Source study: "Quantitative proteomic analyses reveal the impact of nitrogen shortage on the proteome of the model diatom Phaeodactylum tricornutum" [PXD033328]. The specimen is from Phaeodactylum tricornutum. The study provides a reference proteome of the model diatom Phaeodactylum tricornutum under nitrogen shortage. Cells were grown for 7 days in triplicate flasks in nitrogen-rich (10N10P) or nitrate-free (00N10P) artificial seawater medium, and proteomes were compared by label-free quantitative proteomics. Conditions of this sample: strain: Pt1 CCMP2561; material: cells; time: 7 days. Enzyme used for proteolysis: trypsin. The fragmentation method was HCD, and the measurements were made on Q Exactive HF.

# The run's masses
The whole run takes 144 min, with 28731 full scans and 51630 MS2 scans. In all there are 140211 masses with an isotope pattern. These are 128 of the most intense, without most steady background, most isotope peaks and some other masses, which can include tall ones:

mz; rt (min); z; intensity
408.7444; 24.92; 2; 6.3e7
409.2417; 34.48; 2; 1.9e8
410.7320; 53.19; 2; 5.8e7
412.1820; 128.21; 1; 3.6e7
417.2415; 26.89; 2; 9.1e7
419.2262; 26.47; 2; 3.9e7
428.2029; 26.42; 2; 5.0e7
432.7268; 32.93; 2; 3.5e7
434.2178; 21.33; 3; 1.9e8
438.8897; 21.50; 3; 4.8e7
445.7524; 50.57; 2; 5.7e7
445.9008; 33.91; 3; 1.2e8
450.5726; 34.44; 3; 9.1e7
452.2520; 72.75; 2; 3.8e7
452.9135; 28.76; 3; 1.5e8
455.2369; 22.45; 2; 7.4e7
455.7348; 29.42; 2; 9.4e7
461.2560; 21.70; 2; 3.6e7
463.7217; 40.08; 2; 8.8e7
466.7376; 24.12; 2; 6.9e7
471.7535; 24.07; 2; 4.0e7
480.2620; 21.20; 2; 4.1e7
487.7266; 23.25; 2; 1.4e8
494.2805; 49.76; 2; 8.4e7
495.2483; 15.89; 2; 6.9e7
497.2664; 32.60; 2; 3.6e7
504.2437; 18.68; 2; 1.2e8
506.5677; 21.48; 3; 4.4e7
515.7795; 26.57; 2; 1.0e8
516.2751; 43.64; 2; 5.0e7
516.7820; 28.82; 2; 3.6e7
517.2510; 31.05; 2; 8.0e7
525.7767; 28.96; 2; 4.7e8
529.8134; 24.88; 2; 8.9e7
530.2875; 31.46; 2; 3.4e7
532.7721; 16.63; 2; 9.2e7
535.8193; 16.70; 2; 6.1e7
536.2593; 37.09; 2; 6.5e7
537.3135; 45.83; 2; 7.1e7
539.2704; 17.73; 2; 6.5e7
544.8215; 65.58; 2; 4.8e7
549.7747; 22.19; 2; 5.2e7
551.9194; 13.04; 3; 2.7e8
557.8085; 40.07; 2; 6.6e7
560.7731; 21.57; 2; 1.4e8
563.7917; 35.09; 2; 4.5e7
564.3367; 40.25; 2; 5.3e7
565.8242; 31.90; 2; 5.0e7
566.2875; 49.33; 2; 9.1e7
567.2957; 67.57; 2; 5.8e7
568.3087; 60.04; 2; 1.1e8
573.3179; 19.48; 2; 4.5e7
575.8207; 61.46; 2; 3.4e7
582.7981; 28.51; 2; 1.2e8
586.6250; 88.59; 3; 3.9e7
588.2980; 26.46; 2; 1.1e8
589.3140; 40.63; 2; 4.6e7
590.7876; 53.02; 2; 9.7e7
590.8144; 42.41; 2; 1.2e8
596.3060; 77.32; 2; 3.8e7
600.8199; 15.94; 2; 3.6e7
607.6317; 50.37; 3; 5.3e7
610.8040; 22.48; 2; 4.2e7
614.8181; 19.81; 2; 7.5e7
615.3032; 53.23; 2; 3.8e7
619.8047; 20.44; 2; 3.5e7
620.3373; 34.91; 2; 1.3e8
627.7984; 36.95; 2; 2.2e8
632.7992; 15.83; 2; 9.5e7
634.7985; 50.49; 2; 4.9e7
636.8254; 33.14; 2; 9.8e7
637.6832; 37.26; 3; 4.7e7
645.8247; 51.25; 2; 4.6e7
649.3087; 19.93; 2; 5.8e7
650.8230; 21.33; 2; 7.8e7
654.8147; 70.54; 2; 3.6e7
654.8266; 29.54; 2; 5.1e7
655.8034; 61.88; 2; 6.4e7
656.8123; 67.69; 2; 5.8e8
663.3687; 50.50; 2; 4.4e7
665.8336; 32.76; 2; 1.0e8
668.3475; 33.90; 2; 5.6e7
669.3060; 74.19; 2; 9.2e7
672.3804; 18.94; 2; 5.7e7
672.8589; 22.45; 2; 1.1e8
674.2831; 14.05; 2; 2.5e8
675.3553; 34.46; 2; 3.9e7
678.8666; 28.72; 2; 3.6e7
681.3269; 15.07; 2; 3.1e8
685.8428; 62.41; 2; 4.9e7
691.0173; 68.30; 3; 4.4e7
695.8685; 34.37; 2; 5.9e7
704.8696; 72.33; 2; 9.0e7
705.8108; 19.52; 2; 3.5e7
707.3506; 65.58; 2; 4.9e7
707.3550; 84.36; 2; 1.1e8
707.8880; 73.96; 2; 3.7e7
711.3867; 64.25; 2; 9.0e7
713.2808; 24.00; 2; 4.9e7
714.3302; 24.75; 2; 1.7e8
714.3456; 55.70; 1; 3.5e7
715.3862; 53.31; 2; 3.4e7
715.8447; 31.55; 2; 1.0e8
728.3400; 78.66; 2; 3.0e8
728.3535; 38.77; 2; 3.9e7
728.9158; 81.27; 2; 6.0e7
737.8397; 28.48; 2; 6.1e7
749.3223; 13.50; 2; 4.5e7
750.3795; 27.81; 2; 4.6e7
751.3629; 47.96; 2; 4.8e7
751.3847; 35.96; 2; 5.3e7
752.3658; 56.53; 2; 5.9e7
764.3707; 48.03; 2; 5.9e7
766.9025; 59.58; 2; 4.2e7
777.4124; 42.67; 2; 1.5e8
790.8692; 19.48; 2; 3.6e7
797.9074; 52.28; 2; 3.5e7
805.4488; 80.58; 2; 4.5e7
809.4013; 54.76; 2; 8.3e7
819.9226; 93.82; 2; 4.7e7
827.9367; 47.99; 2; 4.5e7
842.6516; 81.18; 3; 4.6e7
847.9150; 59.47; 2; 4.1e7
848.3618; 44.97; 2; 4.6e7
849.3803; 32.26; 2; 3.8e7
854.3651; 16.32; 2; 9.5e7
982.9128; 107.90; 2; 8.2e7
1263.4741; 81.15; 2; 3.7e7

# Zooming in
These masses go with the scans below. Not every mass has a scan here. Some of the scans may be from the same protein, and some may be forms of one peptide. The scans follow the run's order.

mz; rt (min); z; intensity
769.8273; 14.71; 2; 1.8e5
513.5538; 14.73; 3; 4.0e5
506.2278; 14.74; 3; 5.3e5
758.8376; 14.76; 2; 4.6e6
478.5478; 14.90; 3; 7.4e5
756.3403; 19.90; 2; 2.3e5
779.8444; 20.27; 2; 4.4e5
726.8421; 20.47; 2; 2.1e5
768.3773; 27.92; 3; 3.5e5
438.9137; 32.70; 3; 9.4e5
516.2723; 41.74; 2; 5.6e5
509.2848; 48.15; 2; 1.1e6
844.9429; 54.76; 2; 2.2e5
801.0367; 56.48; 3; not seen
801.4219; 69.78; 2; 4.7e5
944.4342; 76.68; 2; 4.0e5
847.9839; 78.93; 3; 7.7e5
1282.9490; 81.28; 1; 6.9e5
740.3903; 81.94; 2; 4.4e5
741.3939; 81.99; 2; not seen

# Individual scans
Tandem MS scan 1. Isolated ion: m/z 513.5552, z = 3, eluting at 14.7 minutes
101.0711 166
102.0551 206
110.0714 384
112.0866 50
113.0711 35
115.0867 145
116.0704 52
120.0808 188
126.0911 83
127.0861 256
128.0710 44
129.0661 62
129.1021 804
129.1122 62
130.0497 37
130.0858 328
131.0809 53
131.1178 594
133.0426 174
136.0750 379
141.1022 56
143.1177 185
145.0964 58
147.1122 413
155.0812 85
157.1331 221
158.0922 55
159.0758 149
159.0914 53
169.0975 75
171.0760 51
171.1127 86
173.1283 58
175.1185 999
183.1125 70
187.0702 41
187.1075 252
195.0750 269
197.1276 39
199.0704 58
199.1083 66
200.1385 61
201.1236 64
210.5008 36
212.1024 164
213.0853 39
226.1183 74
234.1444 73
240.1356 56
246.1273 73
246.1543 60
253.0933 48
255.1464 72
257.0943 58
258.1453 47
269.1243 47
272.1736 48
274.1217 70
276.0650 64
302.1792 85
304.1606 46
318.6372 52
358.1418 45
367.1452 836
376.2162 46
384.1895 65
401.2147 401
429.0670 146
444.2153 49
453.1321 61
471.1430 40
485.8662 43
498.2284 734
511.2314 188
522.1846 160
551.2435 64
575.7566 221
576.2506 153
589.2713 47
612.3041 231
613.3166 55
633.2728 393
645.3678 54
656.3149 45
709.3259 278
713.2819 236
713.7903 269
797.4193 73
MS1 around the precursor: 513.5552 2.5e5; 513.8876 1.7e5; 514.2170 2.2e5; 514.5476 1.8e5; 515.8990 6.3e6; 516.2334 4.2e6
Annotation: y1+ 175.1185, y2+ 304.1606, y3+ 401.2147, y5+ 612.3041, y10++ 575.7566, y11++ 633.2728, y12++ 713.2819, b2+ 274.1217, y1-NH3+ 158.0922, y3-NH3+ 384.1895, y4-NH3+ 498.2284, y6-NH3+ 709.3259, a2+ 246.1273, imm. E 102.0551, imm. R-NH3 112.0866, imm. R 129.1122, imm. C(cam) 133.0426
Candidate peptides:
1) LC[Carbamidomethyl]DETATNPNPER plus a sodium ion in place of a proton (+21.982 Da), site not determined (confidence 90%)
From: Uncharacterized protein (PTTT1_LOCUS14381, A0A8J9S3R9)

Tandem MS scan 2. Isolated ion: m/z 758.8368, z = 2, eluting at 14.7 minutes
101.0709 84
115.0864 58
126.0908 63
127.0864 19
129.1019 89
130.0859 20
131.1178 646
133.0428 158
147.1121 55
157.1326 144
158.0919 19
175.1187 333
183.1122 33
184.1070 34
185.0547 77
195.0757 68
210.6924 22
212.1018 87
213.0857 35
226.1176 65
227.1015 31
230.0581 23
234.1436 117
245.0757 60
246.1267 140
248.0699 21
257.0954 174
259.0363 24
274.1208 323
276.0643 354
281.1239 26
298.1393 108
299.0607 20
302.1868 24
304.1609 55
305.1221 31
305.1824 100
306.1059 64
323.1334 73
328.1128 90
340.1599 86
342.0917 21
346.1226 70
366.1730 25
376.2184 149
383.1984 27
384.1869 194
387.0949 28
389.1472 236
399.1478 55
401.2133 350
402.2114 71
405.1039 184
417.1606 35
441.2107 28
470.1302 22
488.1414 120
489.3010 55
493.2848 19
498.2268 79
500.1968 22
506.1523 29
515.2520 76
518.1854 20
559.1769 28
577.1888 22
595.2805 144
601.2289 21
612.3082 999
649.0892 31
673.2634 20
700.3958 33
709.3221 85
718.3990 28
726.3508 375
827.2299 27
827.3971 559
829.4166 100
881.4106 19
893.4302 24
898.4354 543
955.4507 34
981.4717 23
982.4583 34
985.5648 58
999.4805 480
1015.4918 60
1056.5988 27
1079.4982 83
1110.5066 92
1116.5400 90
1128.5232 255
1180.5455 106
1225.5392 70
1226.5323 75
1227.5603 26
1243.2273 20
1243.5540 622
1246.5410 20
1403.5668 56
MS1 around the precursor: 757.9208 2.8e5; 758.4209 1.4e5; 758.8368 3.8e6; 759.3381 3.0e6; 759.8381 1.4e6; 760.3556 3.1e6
Compared with scan 1, the neutral mass is about 21.98 Da lighter. Recurring here: scan 1's b2+, y1+, y2+, y3+ and y5+.
Annotation: y1+ 175.1187, y2+ 304.1609, y3+ 401.2133, y4+ 515.2520, y5+ 612.3082, y6+ 726.3508, y7+ 827.3971, y8+ 898.4354, y9+ 999.4805, y10+ 1128.5232, y11+ 1243.5540, y12+ 1403.5668, b2+ 274.1208, b3+ 389.1472, b4+ 518.1854, y1-NH3+ 158.0919, y3-H2O+ 383.1984, y3-NH3+ 384.1869, y4-NH3+ 498.2268, y5-NH3+ 595.2805, y6-NH3+ 709.3221, y8-NH3+ 881.4106, y8-NH3++ 441.2107, y9-H2O+ 981.4717, y9-NH3+ 982.4583, y10-H2O+ 1110.5066, y11-H2O+ 1225.5392, y11-NH3+ 1226.5323, b5-H2O+ 601.2289, a2+ 246.1267, int(NP-CO) 184.1070, int(NP) 212.1018, int(PE) 227.1015, int(DE) 245.0757, int(C[Carbamidomethyl]D-CO) 248.0699, int(C[Carbamidomethyl]D) 276.0643, int(DET-H2O) 328.1128, int(DET) 346.1226, int(C[Carbamidomethyl]DE-H2O) 387.0949, int(C[Carbamidomethyl]DE) 405.1039, int(DETA) 417.1606, int(C[Carbamidomethyl]DET) 506.1523, imm. C(cam) 133.0428
Candidate peptides:
1) LC[Carbamidomethyl]DETATNPNPER (confidence 99%)
From: Uncharacterized protein (PTTT1_LOCUS14381, A0A8J9S3R9)

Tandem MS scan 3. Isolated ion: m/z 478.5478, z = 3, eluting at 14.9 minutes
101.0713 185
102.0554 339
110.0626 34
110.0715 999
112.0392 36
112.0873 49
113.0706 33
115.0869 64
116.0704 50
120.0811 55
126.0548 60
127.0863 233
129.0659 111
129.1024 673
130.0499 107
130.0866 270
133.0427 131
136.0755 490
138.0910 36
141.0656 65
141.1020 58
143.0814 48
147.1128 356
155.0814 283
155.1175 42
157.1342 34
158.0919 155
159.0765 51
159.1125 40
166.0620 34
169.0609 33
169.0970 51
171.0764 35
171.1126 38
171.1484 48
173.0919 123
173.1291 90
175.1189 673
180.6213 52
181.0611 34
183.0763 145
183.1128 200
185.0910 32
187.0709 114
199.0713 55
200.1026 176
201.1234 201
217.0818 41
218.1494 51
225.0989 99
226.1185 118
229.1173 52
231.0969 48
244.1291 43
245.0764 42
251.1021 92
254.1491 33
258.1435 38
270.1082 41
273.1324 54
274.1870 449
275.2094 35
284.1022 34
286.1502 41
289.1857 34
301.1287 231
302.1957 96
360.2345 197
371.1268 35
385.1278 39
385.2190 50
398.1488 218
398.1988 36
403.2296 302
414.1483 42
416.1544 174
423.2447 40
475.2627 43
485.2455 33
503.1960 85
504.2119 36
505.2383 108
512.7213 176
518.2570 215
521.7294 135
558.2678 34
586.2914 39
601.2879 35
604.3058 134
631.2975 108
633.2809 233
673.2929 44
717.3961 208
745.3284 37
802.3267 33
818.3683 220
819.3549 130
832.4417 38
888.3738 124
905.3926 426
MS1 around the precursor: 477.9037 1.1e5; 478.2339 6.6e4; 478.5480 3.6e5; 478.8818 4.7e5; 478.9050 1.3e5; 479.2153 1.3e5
Annotation: y1+ 175.1189, y2+ 274.1870, y3+ 403.2296, y4+ 518.2570, y5+ 633.2809, y7+ 818.3683, y8+ 905.3926, y9++ 521.7294, b2+ 229.1173, b6+ 673.2929, y1-NH3+ 158.0919, y3-H2O+ 385.2190, y8-NH3+ 888.3738, y9-H2O++ 512.7213, a2+ 201.1234, int(DYH) 416.1544, imm. Q 101.0713, imm. E 102.0554, imm. H 110.0715, imm. R-NH3 112.0873, imm. Y 136.0755
Candidate peptides:
1) LDYHSGQDDEVR (confidence 99%)
From: Uncharacterized protein (PHATRDRAFT_46625, B7G1X2)

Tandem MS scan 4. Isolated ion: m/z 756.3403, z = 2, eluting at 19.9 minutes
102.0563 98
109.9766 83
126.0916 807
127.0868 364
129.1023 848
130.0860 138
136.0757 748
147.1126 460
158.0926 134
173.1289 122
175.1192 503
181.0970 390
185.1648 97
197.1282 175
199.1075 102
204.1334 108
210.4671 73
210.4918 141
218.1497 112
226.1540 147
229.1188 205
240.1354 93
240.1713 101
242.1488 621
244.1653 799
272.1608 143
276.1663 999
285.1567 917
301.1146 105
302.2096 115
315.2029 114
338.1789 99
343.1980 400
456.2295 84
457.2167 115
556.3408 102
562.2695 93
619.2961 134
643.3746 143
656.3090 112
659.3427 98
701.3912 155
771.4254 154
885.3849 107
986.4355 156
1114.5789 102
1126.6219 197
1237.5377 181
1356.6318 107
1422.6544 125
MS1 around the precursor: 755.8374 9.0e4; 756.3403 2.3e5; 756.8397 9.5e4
Annotation: none made
Candidate peptides: unidentified

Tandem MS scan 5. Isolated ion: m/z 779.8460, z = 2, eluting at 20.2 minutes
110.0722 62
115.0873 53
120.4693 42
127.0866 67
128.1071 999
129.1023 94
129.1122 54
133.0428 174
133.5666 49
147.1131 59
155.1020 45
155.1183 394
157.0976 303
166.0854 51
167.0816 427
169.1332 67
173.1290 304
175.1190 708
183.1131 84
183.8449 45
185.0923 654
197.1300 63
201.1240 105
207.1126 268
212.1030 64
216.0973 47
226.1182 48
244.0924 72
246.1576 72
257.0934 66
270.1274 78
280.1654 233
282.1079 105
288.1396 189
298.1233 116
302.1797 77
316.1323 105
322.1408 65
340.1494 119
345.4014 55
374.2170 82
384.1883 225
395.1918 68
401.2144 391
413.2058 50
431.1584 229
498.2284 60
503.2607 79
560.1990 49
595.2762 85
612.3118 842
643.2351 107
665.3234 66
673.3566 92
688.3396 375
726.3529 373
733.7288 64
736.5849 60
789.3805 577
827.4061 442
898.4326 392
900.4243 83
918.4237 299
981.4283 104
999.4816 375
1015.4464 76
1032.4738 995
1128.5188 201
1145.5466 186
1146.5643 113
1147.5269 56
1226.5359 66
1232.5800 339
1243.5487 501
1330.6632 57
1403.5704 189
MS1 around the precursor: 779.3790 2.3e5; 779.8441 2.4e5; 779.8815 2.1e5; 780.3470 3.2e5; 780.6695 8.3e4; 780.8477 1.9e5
Compared with scan 2, this peptide measures about 42.02 Da heavier. Recurring here: that scan's y5+, y6+, y7+, y8+, y9+, y10+, y11+ and y12+. Moved by the same mass: that scan's b2+ to 316.1323, b3+ to 431.1584, b4+ to 560.1990.
Annotation: y1+ 175.1190, y3+ 401.2144, y5+ 612.3118, y6+ 726.3529, y7+ 827.4061, y8+ 898.4326, y9+ 999.4816, y10+ 1128.5188, y11+ 1243.5487, y12+ 1403.5704, b2+ 316.1323, b3+ 431.1584, b4+ 560.1990, y3-NH3+ 384.1883, y4-NH3+ 498.2284, y5-NH3+ 595.2762, y11-NH3+ 1226.5359, b2-H2O+ 298.1233, b5-H2O+ 643.2351, a1+ 128.1071, a2+ 288.1396, int(NP) 212.1030, int(TN) 216.0973, imm. R 129.1122, imm. C(cam) 133.0428
Candidate peptides:
1) [Acetyl]-LC[Carbamidomethyl]DETATNPNPER (confidence 90%)
From: Uncharacterized protein (PTTT1_LOCUS14381, A0A8J9S3R9)

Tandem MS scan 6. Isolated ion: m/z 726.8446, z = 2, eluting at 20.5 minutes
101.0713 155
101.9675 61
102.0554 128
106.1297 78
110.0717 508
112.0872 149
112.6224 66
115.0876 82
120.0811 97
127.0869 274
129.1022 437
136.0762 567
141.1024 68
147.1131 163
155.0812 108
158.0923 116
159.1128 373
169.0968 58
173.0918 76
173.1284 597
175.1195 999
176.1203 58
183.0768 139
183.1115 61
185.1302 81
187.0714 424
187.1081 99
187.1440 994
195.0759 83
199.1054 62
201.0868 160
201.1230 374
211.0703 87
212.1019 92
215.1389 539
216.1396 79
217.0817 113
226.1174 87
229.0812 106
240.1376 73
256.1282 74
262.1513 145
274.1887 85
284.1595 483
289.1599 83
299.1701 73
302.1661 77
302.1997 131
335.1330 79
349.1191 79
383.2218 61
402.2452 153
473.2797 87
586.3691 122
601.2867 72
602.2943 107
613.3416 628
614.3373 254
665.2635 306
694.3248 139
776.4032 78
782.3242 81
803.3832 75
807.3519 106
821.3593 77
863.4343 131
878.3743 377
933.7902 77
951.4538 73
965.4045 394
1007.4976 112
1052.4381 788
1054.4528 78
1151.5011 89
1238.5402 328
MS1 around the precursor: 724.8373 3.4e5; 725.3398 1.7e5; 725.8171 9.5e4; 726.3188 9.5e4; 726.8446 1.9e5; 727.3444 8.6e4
Annotation: y1+ 175.1195, y5+ 665.2635, y7+ 821.3593, y8+ 878.3743, y9+ 965.4045, y10+ 1052.4381, y11+ 1151.5011, y12+ 1238.5402, b2+ 215.1389, b3+ 302.1661, y1-NH3+ 158.0923, b3-H2O+ 284.1595, b4-H2O+ 383.2218, a2+ 187.1440, imm. Q 101.0713, imm. R-NH3 112.0872, b2+ isotope 216.1396
Candidate peptides:
1) TLSVSSGGVSC[Carbamidomethyl]QDR (confidence 99%)
From: methylmalonate-semialdehyde dehydrogenase (CoA acylating) (PTTT1_LOCUS13502, A0A8J9THY1)

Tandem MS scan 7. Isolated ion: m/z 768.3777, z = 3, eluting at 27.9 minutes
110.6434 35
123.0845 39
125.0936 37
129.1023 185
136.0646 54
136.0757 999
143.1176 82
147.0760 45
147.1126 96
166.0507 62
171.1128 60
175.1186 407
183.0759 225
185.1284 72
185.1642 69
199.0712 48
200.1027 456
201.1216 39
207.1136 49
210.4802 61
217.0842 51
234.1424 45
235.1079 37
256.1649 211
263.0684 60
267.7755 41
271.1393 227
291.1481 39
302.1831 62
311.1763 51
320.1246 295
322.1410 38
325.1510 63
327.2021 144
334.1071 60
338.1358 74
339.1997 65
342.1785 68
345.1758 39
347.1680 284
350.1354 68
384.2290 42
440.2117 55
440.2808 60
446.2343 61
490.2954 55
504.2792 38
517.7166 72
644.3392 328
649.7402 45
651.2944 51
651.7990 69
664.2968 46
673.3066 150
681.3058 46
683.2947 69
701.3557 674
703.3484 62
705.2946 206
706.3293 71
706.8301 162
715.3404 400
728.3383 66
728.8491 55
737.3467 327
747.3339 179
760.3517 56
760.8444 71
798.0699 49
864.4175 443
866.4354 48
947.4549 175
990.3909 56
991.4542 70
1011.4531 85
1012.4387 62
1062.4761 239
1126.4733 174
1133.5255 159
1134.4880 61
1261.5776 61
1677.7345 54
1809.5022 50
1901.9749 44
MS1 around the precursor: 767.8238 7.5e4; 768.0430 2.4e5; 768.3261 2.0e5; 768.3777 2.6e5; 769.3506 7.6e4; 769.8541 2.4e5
Annotation: y1+ 147.1126, y2+ 234.1424, y4+ 490.2954, y8+ 991.4542, y11+ 1261.5776, y13++ 760.3517, y15+ 1677.7345, b2+ 200.1027, b3+ 271.1393, b4+ 342.1785, y1-H2O+ 129.1023, y3-NH3+ 345.1758, b2-NH3+ 183.0759, b4-NH3+ 325.1510
Candidate peptides:
1) AQAALAVASEEGNVEEQDKQSK with an M+1 precursor (confidence 90%)
From: Flap endonuclease 1 (FEN1, B7G7Y7)

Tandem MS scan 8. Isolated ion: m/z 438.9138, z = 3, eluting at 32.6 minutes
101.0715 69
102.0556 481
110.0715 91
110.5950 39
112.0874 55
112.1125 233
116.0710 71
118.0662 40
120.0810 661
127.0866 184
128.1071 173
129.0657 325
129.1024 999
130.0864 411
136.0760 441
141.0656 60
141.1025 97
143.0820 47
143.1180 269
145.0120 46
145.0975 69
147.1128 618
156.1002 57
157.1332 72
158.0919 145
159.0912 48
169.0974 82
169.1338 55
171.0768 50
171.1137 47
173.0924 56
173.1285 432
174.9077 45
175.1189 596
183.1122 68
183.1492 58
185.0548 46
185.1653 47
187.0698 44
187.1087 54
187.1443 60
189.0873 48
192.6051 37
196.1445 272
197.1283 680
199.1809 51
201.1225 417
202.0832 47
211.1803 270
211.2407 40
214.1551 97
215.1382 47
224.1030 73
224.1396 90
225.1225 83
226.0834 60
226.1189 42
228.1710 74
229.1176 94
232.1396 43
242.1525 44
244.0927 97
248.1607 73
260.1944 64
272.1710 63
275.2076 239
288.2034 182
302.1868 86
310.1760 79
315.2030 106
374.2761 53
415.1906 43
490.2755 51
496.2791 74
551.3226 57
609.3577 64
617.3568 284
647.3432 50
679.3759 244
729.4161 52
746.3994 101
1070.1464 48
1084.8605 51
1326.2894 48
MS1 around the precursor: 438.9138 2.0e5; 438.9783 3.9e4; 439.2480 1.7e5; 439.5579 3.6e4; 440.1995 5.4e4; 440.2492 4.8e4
Annotation: y1+ 147.1128, y2+ 275.2076, y3+ 374.2761, y5+ 617.3568, y6+ 746.3994, b2+ 242.1525, y1-H2O+ 129.1024, y1-NH3+ 130.0864, b2-H2O+ 224.1396, b2-NH3+ 225.1225, b5-H2O+ 551.3226, a1+ 101.0715, a2+ 214.1551, imm. E 102.0556
Candidate peptides:
1) QIVDLENEVKK (confidence 99%)
From: Calponin-homology (CH) domain-containing protein (PHATRDRAFT_45285, B7FX51)

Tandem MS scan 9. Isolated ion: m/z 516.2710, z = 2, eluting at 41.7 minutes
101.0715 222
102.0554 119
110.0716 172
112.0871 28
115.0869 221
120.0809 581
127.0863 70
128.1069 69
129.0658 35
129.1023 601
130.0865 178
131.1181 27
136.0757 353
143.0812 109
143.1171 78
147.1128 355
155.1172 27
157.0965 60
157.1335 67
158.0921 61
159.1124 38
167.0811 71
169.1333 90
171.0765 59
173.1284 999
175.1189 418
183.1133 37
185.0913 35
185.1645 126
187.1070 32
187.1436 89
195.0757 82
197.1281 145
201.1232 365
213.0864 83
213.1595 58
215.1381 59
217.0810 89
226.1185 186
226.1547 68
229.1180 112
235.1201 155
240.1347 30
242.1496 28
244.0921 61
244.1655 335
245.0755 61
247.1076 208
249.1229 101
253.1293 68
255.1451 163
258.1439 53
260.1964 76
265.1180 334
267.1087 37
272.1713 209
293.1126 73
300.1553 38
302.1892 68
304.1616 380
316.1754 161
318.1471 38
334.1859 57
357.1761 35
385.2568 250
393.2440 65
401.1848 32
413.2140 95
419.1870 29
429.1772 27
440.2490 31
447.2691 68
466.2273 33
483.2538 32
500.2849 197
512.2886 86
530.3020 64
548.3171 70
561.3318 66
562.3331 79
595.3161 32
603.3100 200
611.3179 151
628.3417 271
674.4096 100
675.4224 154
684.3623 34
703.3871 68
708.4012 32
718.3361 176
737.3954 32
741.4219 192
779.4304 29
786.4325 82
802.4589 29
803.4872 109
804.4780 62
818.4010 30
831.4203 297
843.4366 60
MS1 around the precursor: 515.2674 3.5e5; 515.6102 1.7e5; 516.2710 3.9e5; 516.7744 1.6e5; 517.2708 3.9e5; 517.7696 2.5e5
Annotation: y1+ 175.1189, y2+ 304.1616, y3+ 419.1870, y5+ 603.3100, y6+ 718.3361, y7+ 831.4203, b2+ 201.1232, y1-NH3+ 158.0921, b2-H2O+ 183.1133, a2+ 173.1284, int(LDA) 300.1553, imm. E 102.0554, imm. R-NH3 112.0871
Candidate peptides:
1) TVLDAIDER (confidence 99%)
From: Carotenoid isomerase (CRTISO3, B7G5U6)

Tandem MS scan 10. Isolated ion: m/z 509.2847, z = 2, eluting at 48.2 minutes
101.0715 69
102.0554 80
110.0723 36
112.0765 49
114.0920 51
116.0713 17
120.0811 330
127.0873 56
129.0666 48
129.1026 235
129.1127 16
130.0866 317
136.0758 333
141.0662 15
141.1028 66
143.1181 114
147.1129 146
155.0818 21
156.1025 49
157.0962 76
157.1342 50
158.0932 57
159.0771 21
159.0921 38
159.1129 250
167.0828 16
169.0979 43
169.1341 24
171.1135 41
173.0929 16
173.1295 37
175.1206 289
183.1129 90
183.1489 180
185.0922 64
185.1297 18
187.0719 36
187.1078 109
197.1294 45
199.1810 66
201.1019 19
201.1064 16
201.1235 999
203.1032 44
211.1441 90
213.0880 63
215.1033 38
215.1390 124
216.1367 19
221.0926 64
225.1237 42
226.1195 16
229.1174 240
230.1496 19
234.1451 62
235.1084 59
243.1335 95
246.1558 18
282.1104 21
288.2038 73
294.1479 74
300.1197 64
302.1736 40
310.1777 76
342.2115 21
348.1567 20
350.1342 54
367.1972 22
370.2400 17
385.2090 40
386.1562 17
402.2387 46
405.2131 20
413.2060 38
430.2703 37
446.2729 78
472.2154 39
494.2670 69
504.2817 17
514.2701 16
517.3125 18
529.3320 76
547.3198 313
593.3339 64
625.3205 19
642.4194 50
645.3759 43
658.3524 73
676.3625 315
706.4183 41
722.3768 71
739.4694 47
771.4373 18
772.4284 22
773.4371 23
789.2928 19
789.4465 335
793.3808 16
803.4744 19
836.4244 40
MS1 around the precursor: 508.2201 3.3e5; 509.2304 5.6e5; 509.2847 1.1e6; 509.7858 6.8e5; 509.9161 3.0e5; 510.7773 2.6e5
Annotation: y1+ 175.1206, y2+ 246.1558, y4+ 446.2729, y5+ 547.3198, y6+ 676.3625, y7+ 789.4465, b2+ 229.1174, y1-NH3+ 158.0932, y3-NH3+ 342.2115, y6-H2O+ 658.3524, y7-H2O+ 771.4373, a2+ 201.1235, int(TSL) 302.1736, imm. E 102.0554, imm. R 129.1127
Candidate peptides:
1) DILETSLAR (confidence 90%)
From: Calponin-homology (CH) domain-containing protein (PHATRDRAFT_45285, B7FX51)

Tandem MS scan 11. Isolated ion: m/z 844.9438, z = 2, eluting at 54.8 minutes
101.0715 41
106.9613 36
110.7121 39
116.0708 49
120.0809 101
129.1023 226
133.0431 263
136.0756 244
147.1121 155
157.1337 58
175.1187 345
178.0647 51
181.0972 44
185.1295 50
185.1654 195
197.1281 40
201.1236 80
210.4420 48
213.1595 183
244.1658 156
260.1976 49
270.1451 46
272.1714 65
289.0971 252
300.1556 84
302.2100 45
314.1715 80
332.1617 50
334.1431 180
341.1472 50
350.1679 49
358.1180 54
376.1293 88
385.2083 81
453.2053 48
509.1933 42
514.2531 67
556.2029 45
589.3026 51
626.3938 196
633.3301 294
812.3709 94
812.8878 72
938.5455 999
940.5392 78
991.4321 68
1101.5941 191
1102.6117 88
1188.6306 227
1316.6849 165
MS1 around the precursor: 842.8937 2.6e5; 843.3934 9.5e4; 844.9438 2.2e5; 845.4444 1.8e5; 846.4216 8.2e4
Annotation: y1+ 175.1187, y6+ 626.3938, y9+ 938.5455, y10+ 1101.5941, y11+ 1188.6306, y12+ 1316.6849, b2+ 213.1595, a2+ 185.1654, int(LA-CO) 157.1337, int(LA) 185.1295, int(C[Carbamidomethyl]Q) 289.0971, int(C[Carbamidomethyl]QS-H2O) 358.1180, int(C[Carbamidomethyl]QS) 376.1293, imm. Q 101.0715, imm. C(cam) 133.0431, imm. Y 136.0756
Candidate peptides:
1) VLC[Carbamidomethyl]QSYPNTPGLAIR (confidence 99%)
From: TPM domain-containing protein (PTTT1_LOCUS27558, A0A8J9T7L0)

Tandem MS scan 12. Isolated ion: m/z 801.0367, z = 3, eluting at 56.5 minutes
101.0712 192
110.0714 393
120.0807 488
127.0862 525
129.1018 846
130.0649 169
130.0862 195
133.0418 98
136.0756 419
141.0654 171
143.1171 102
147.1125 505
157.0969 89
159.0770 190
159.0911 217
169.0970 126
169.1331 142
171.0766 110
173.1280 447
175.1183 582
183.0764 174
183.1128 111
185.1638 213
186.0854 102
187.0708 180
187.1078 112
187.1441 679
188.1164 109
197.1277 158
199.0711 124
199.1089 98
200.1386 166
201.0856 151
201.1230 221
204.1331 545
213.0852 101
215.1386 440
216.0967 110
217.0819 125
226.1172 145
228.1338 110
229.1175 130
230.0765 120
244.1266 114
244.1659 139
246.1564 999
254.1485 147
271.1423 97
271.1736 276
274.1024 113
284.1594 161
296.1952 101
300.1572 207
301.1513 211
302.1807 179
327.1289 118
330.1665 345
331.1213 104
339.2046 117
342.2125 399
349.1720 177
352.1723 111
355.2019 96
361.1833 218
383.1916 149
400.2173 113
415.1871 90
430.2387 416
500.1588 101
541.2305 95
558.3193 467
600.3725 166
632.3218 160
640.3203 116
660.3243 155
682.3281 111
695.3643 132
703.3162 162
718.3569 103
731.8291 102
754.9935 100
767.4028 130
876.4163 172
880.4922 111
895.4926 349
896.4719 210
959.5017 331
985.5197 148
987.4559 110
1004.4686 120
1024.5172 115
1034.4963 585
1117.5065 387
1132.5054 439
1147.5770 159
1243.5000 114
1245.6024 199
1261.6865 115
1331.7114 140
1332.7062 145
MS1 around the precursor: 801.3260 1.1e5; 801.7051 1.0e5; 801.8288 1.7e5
Annotation: y1+ 175.1183, y2+ 246.1564, y3+ 361.1833, y6+ 660.3243, y8+ 876.4163, y9+ 1004.4686, y10+ 1132.5054, y11+ 1245.6024, b2+ 187.0708, y9-NH3+ 987.4559, b5-NH3+ 500.1588, a2+ 159.0770, a3+ 274.1024, int(ALD) 300.1572, int(DTN) 331.1213, imm. Q 101.0712, imm. H 110.0714, imm. F 120.0807
Candidate peptides:
1) ADDTNLFGANHLQQSEALDDAR (confidence 90%)
From: Calponin-homology (CH) domain-containing protein (PHATRDRAFT_45285, B7FX51)

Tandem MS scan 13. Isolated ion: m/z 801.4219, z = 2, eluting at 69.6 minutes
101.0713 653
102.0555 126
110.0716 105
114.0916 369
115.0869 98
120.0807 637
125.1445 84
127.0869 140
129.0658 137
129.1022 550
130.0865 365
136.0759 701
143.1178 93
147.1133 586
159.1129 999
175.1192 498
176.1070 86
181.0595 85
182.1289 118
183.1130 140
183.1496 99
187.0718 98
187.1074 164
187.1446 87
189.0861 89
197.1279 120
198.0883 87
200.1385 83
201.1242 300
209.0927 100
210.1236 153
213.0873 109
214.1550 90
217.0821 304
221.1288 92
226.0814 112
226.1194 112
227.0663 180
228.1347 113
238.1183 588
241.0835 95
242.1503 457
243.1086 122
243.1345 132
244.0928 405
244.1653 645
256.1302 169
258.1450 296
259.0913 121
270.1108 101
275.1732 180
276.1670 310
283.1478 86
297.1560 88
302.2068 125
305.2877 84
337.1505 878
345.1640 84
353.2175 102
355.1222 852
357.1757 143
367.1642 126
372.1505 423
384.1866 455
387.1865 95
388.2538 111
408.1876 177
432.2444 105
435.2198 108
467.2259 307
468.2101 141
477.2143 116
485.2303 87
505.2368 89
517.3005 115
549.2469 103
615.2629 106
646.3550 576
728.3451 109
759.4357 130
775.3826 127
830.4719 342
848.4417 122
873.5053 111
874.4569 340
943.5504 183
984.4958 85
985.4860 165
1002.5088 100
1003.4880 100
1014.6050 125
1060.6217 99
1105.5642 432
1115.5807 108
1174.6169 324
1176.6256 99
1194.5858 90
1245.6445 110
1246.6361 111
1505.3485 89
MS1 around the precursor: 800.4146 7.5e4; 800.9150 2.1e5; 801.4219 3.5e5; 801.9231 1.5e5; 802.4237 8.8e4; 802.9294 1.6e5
Annotation: y1+ 147.1133, y2+ 275.1732, y3+ 388.2538, y4+ 517.3005, y6+ 775.3826, y7+ 874.4569, y8+ 1002.5088, y9+ 1115.5807, b2+ 244.0928, b3+ 372.1505, b4+ 485.2303, y1-H2O+ 129.1022, y1-NH3+ 130.0865, y2-NH3+ 258.1450, y8-H2O+ 984.4958, y8-NH3+ 985.4860, b2-H2O+ 226.0814, b2-NH3+ 227.0663, b3-NH3+ 355.1222, b4-H2O+ 467.2259, b4-NH3+ 468.2101, b10-H2O+ 1194.5858, a1+ 101.0713, int(DQL) 357.1757, imm. E 102.0555
Candidate peptides:
1) QDQLIQVEEELQK with an M+2 precursor (confidence 99%)
From: Calponin-homology (CH) domain-containing protein (PHATRDRAFT_45285, B7FX51)

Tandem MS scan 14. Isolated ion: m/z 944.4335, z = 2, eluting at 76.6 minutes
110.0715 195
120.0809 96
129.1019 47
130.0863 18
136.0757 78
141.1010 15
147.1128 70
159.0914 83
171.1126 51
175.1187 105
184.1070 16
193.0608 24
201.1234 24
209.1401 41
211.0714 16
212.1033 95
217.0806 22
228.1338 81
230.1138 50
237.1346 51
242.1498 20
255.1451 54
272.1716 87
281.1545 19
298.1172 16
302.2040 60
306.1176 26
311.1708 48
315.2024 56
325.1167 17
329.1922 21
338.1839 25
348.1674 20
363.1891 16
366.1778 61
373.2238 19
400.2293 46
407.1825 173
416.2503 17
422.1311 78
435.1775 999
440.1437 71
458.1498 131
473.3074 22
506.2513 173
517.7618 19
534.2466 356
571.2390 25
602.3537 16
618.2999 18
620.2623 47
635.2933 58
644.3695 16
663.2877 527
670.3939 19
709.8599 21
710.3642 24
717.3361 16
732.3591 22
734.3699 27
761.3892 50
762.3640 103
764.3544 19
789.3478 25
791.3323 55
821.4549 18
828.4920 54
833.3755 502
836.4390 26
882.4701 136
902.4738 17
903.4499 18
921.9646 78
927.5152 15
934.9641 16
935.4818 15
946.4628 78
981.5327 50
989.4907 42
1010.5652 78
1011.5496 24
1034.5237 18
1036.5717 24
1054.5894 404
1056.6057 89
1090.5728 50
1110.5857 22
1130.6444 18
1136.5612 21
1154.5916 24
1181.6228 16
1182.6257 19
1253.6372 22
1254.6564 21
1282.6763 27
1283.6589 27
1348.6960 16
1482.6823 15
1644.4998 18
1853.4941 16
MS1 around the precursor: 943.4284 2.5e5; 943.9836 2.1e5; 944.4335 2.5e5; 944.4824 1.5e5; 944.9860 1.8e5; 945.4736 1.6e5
Annotation: y1+ 147.1128, y3+ 315.2024, y4+ 416.2503, y7+ 732.3591, y10+ 989.4907, y11+ 1136.5612, y1-H2O+ 129.1019, y1-NH3+ 130.0863, y2-NH3+ 201.1234, imm. F 120.0809
Candidate peptides:
1) FDTGPSFFSGINSDTPAK (confidence 90%)
From: Carotenoid isomerase (CRTISO3, B7G5U6)

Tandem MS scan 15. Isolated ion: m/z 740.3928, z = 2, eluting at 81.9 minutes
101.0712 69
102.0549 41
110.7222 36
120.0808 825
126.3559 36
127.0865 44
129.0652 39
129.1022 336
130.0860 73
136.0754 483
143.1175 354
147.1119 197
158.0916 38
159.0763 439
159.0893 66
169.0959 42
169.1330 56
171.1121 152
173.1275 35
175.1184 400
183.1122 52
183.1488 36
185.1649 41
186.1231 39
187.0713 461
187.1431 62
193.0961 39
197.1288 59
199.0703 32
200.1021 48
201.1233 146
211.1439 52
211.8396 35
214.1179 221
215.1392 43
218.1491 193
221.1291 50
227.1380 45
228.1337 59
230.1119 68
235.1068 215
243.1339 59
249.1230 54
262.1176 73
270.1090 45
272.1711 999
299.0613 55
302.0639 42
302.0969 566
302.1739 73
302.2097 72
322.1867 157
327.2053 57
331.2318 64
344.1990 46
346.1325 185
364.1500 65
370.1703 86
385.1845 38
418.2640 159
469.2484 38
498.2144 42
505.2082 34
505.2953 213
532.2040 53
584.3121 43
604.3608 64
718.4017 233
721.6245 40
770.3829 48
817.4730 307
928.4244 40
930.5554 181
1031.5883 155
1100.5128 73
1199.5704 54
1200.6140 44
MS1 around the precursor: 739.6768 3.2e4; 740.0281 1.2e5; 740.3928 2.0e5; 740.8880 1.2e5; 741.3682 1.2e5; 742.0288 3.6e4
Annotation: y1+ 147.1119, y2+ 218.1491, y3+ 331.2318, y4+ 418.2640, y5+ 505.2953, y6+ 604.3608, y7+ 718.4017, y8+ 817.4730, y9+ 930.5554, b2+ 187.0713, b3+ 302.0969, y1-H2O+ 129.1022, y1-NH3+ 130.0860, y2-NH3+ 201.1233, b5-H2O+ 532.2040, a2+ 159.0763, int(VN-CO) 186.1231, int(TL-CO) 187.1431, int(TL-H2O) 197.1288, int(VN) 214.1179, int(TL) 215.1392, int(FT-CO) 221.1291, int(FT) 249.1230, int(DFT) 364.1500, imm. F 120.0808
Candidate peptides:
1) DADFTLVNVSSIAK (confidence 90%)
From: Calponin-homology (CH) domain-containing protein (PHATRDRAFT_45285, B7FX51)

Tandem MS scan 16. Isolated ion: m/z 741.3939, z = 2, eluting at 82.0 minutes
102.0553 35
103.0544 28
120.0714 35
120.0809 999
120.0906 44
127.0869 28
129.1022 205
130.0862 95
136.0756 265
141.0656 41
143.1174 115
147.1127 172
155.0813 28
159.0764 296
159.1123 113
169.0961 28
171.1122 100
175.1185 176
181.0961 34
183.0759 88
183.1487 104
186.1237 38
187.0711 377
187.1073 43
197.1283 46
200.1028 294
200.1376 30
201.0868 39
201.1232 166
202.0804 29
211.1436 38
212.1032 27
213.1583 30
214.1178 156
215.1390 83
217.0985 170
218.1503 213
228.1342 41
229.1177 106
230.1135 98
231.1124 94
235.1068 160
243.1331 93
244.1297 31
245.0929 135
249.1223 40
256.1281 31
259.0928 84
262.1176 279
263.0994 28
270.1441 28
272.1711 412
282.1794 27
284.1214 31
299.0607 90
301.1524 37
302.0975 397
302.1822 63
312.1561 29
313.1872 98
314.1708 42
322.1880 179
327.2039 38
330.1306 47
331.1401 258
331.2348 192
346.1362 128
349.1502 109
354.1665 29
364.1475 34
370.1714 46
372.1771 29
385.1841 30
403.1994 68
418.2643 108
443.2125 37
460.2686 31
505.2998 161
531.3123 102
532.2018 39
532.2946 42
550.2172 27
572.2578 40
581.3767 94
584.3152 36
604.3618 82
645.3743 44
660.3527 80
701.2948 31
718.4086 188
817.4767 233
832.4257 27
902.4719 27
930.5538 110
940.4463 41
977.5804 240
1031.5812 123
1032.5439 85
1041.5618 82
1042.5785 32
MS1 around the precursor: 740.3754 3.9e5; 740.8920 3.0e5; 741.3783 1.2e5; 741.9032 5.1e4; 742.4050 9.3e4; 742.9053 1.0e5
Annotation: y1+ 147.1127, y2+ 218.1503, y3+ 331.2348, y4+ 418.2643, y5+ 505.2998, y6+ 604.3618, y7+ 718.4086, y8+ 817.4767, y9+ 930.5538, b2+ 187.0711, b3+ 302.0975, b5+ 550.2172, y1-H2O+ 129.1022, y1-NH3+ 130.0862, y2-H2O+ 200.1376, y2-NH3+ 201.1232, b5-H2O+ 532.2018, a2+ 159.0764, int(NVS) 301.1524, int(VNV) 313.1872, int(LVN) 327.2039, int(DFT) 364.1475, imm. F 120.0809
Candidate peptides:
1) DADFTLVNVSSIAK with an M+2 precursor (confidence 99%)
From: Calponin-homology (CH) domain-containing protein (PHATRDRAFT_45285, B7FX51)

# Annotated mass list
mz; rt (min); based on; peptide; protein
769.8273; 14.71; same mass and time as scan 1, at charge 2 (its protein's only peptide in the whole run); LC[Carbamidomethyl]DETATNPNPER, carrying a sodium ion in place of a proton (+21.982 Da) at an undetermined site; Uncharacterized protein (A0A8J9S3R9) (rests on one peptide)
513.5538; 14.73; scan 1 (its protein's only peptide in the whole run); LC[Carbamidomethyl]DETATNPNPER plus a sodium ion in place of a proton (+21.982 Da), site not determined; Uncharacterized protein (A0A8J9S3R9) (rests on one peptide)
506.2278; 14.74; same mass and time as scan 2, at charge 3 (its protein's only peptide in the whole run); LC[Carbamidomethyl]DETATNPNPER; Uncharacterized protein (A0A8J9S3R9) (rests on one peptide)
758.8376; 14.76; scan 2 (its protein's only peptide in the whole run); LC[Carbamidomethyl]DETATNPNPER; Uncharacterized protein (A0A8J9S3R9) (rests on one peptide)
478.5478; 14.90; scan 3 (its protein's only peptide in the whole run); LDYHSGQDDEVR; Uncharacterized protein (B7G1X2) (rests on one peptide)
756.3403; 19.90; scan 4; unknown; -
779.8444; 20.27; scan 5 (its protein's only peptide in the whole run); [Acetyl]-LC[Carbamidomethyl]DETATNPNPER; Uncharacterized protein (A0A8J9S3R9) (rests on one peptide)
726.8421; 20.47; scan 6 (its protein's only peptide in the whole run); TLSVSSGGVSC[Carbamidomethyl]QDR; methylmalonate-semialdehyde dehydrogenase (CoA acylating) (A0A8J9THY1) (rests on one peptide)
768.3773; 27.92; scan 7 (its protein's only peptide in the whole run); AQAALAVASEEGNVEEQDKQSK with an M+1 precursor; FEN1 (rests on one peptide)
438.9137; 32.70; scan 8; QIVDLENEVKK; Calponin-homology (CH) domain-containing protein (B7FX51)
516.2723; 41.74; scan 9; TVLDAIDER; CRTISO3
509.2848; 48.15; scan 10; DILETSLAR; Calponin-homology (CH) domain-containing protein (B7FX51)
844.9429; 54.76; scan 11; VLC[Carbamidomethyl]QSYPNTPGLAIR; TPM domain-containing protein (A0A8J9T7L0)
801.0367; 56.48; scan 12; ADDTNLFGANHLQQSEALDDAR; Calponin-homology (CH) domain-containing protein (B7FX51)
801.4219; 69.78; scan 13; QDQLIQVEEELQK with an M+2 precursor; Calponin-homology (CH) domain-containing protein (B7FX51)
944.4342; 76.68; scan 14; FDTGPSFFSGINSDTPAK; CRTISO3
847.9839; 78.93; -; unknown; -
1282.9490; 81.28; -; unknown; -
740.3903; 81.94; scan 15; DADFTLVNVSSIAK; Calponin-homology (CH) domain-containing protein (B7FX51)
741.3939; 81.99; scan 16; DADFTLVNVSSIAK with an M+2 precursor; Calponin-homology (CH) domain-containing protein (B7FX51)

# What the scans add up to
- Scans 8, 10, 12, 13, 15 and 16: 5 peptides of Calponin-homology (CH) domain-containing protein (PHATRDRAFT_45285, B7FX51). These scans cover residues 88-101, 143-151, 182-203, 242-254 and 327-337 of its 595 residues.
- Scans 9 and 14: 2 peptides of Carotenoid isomerase (CRTISO3, B7G5U6). These scans cover residues 124-141 and 148-156 of its 595 residues.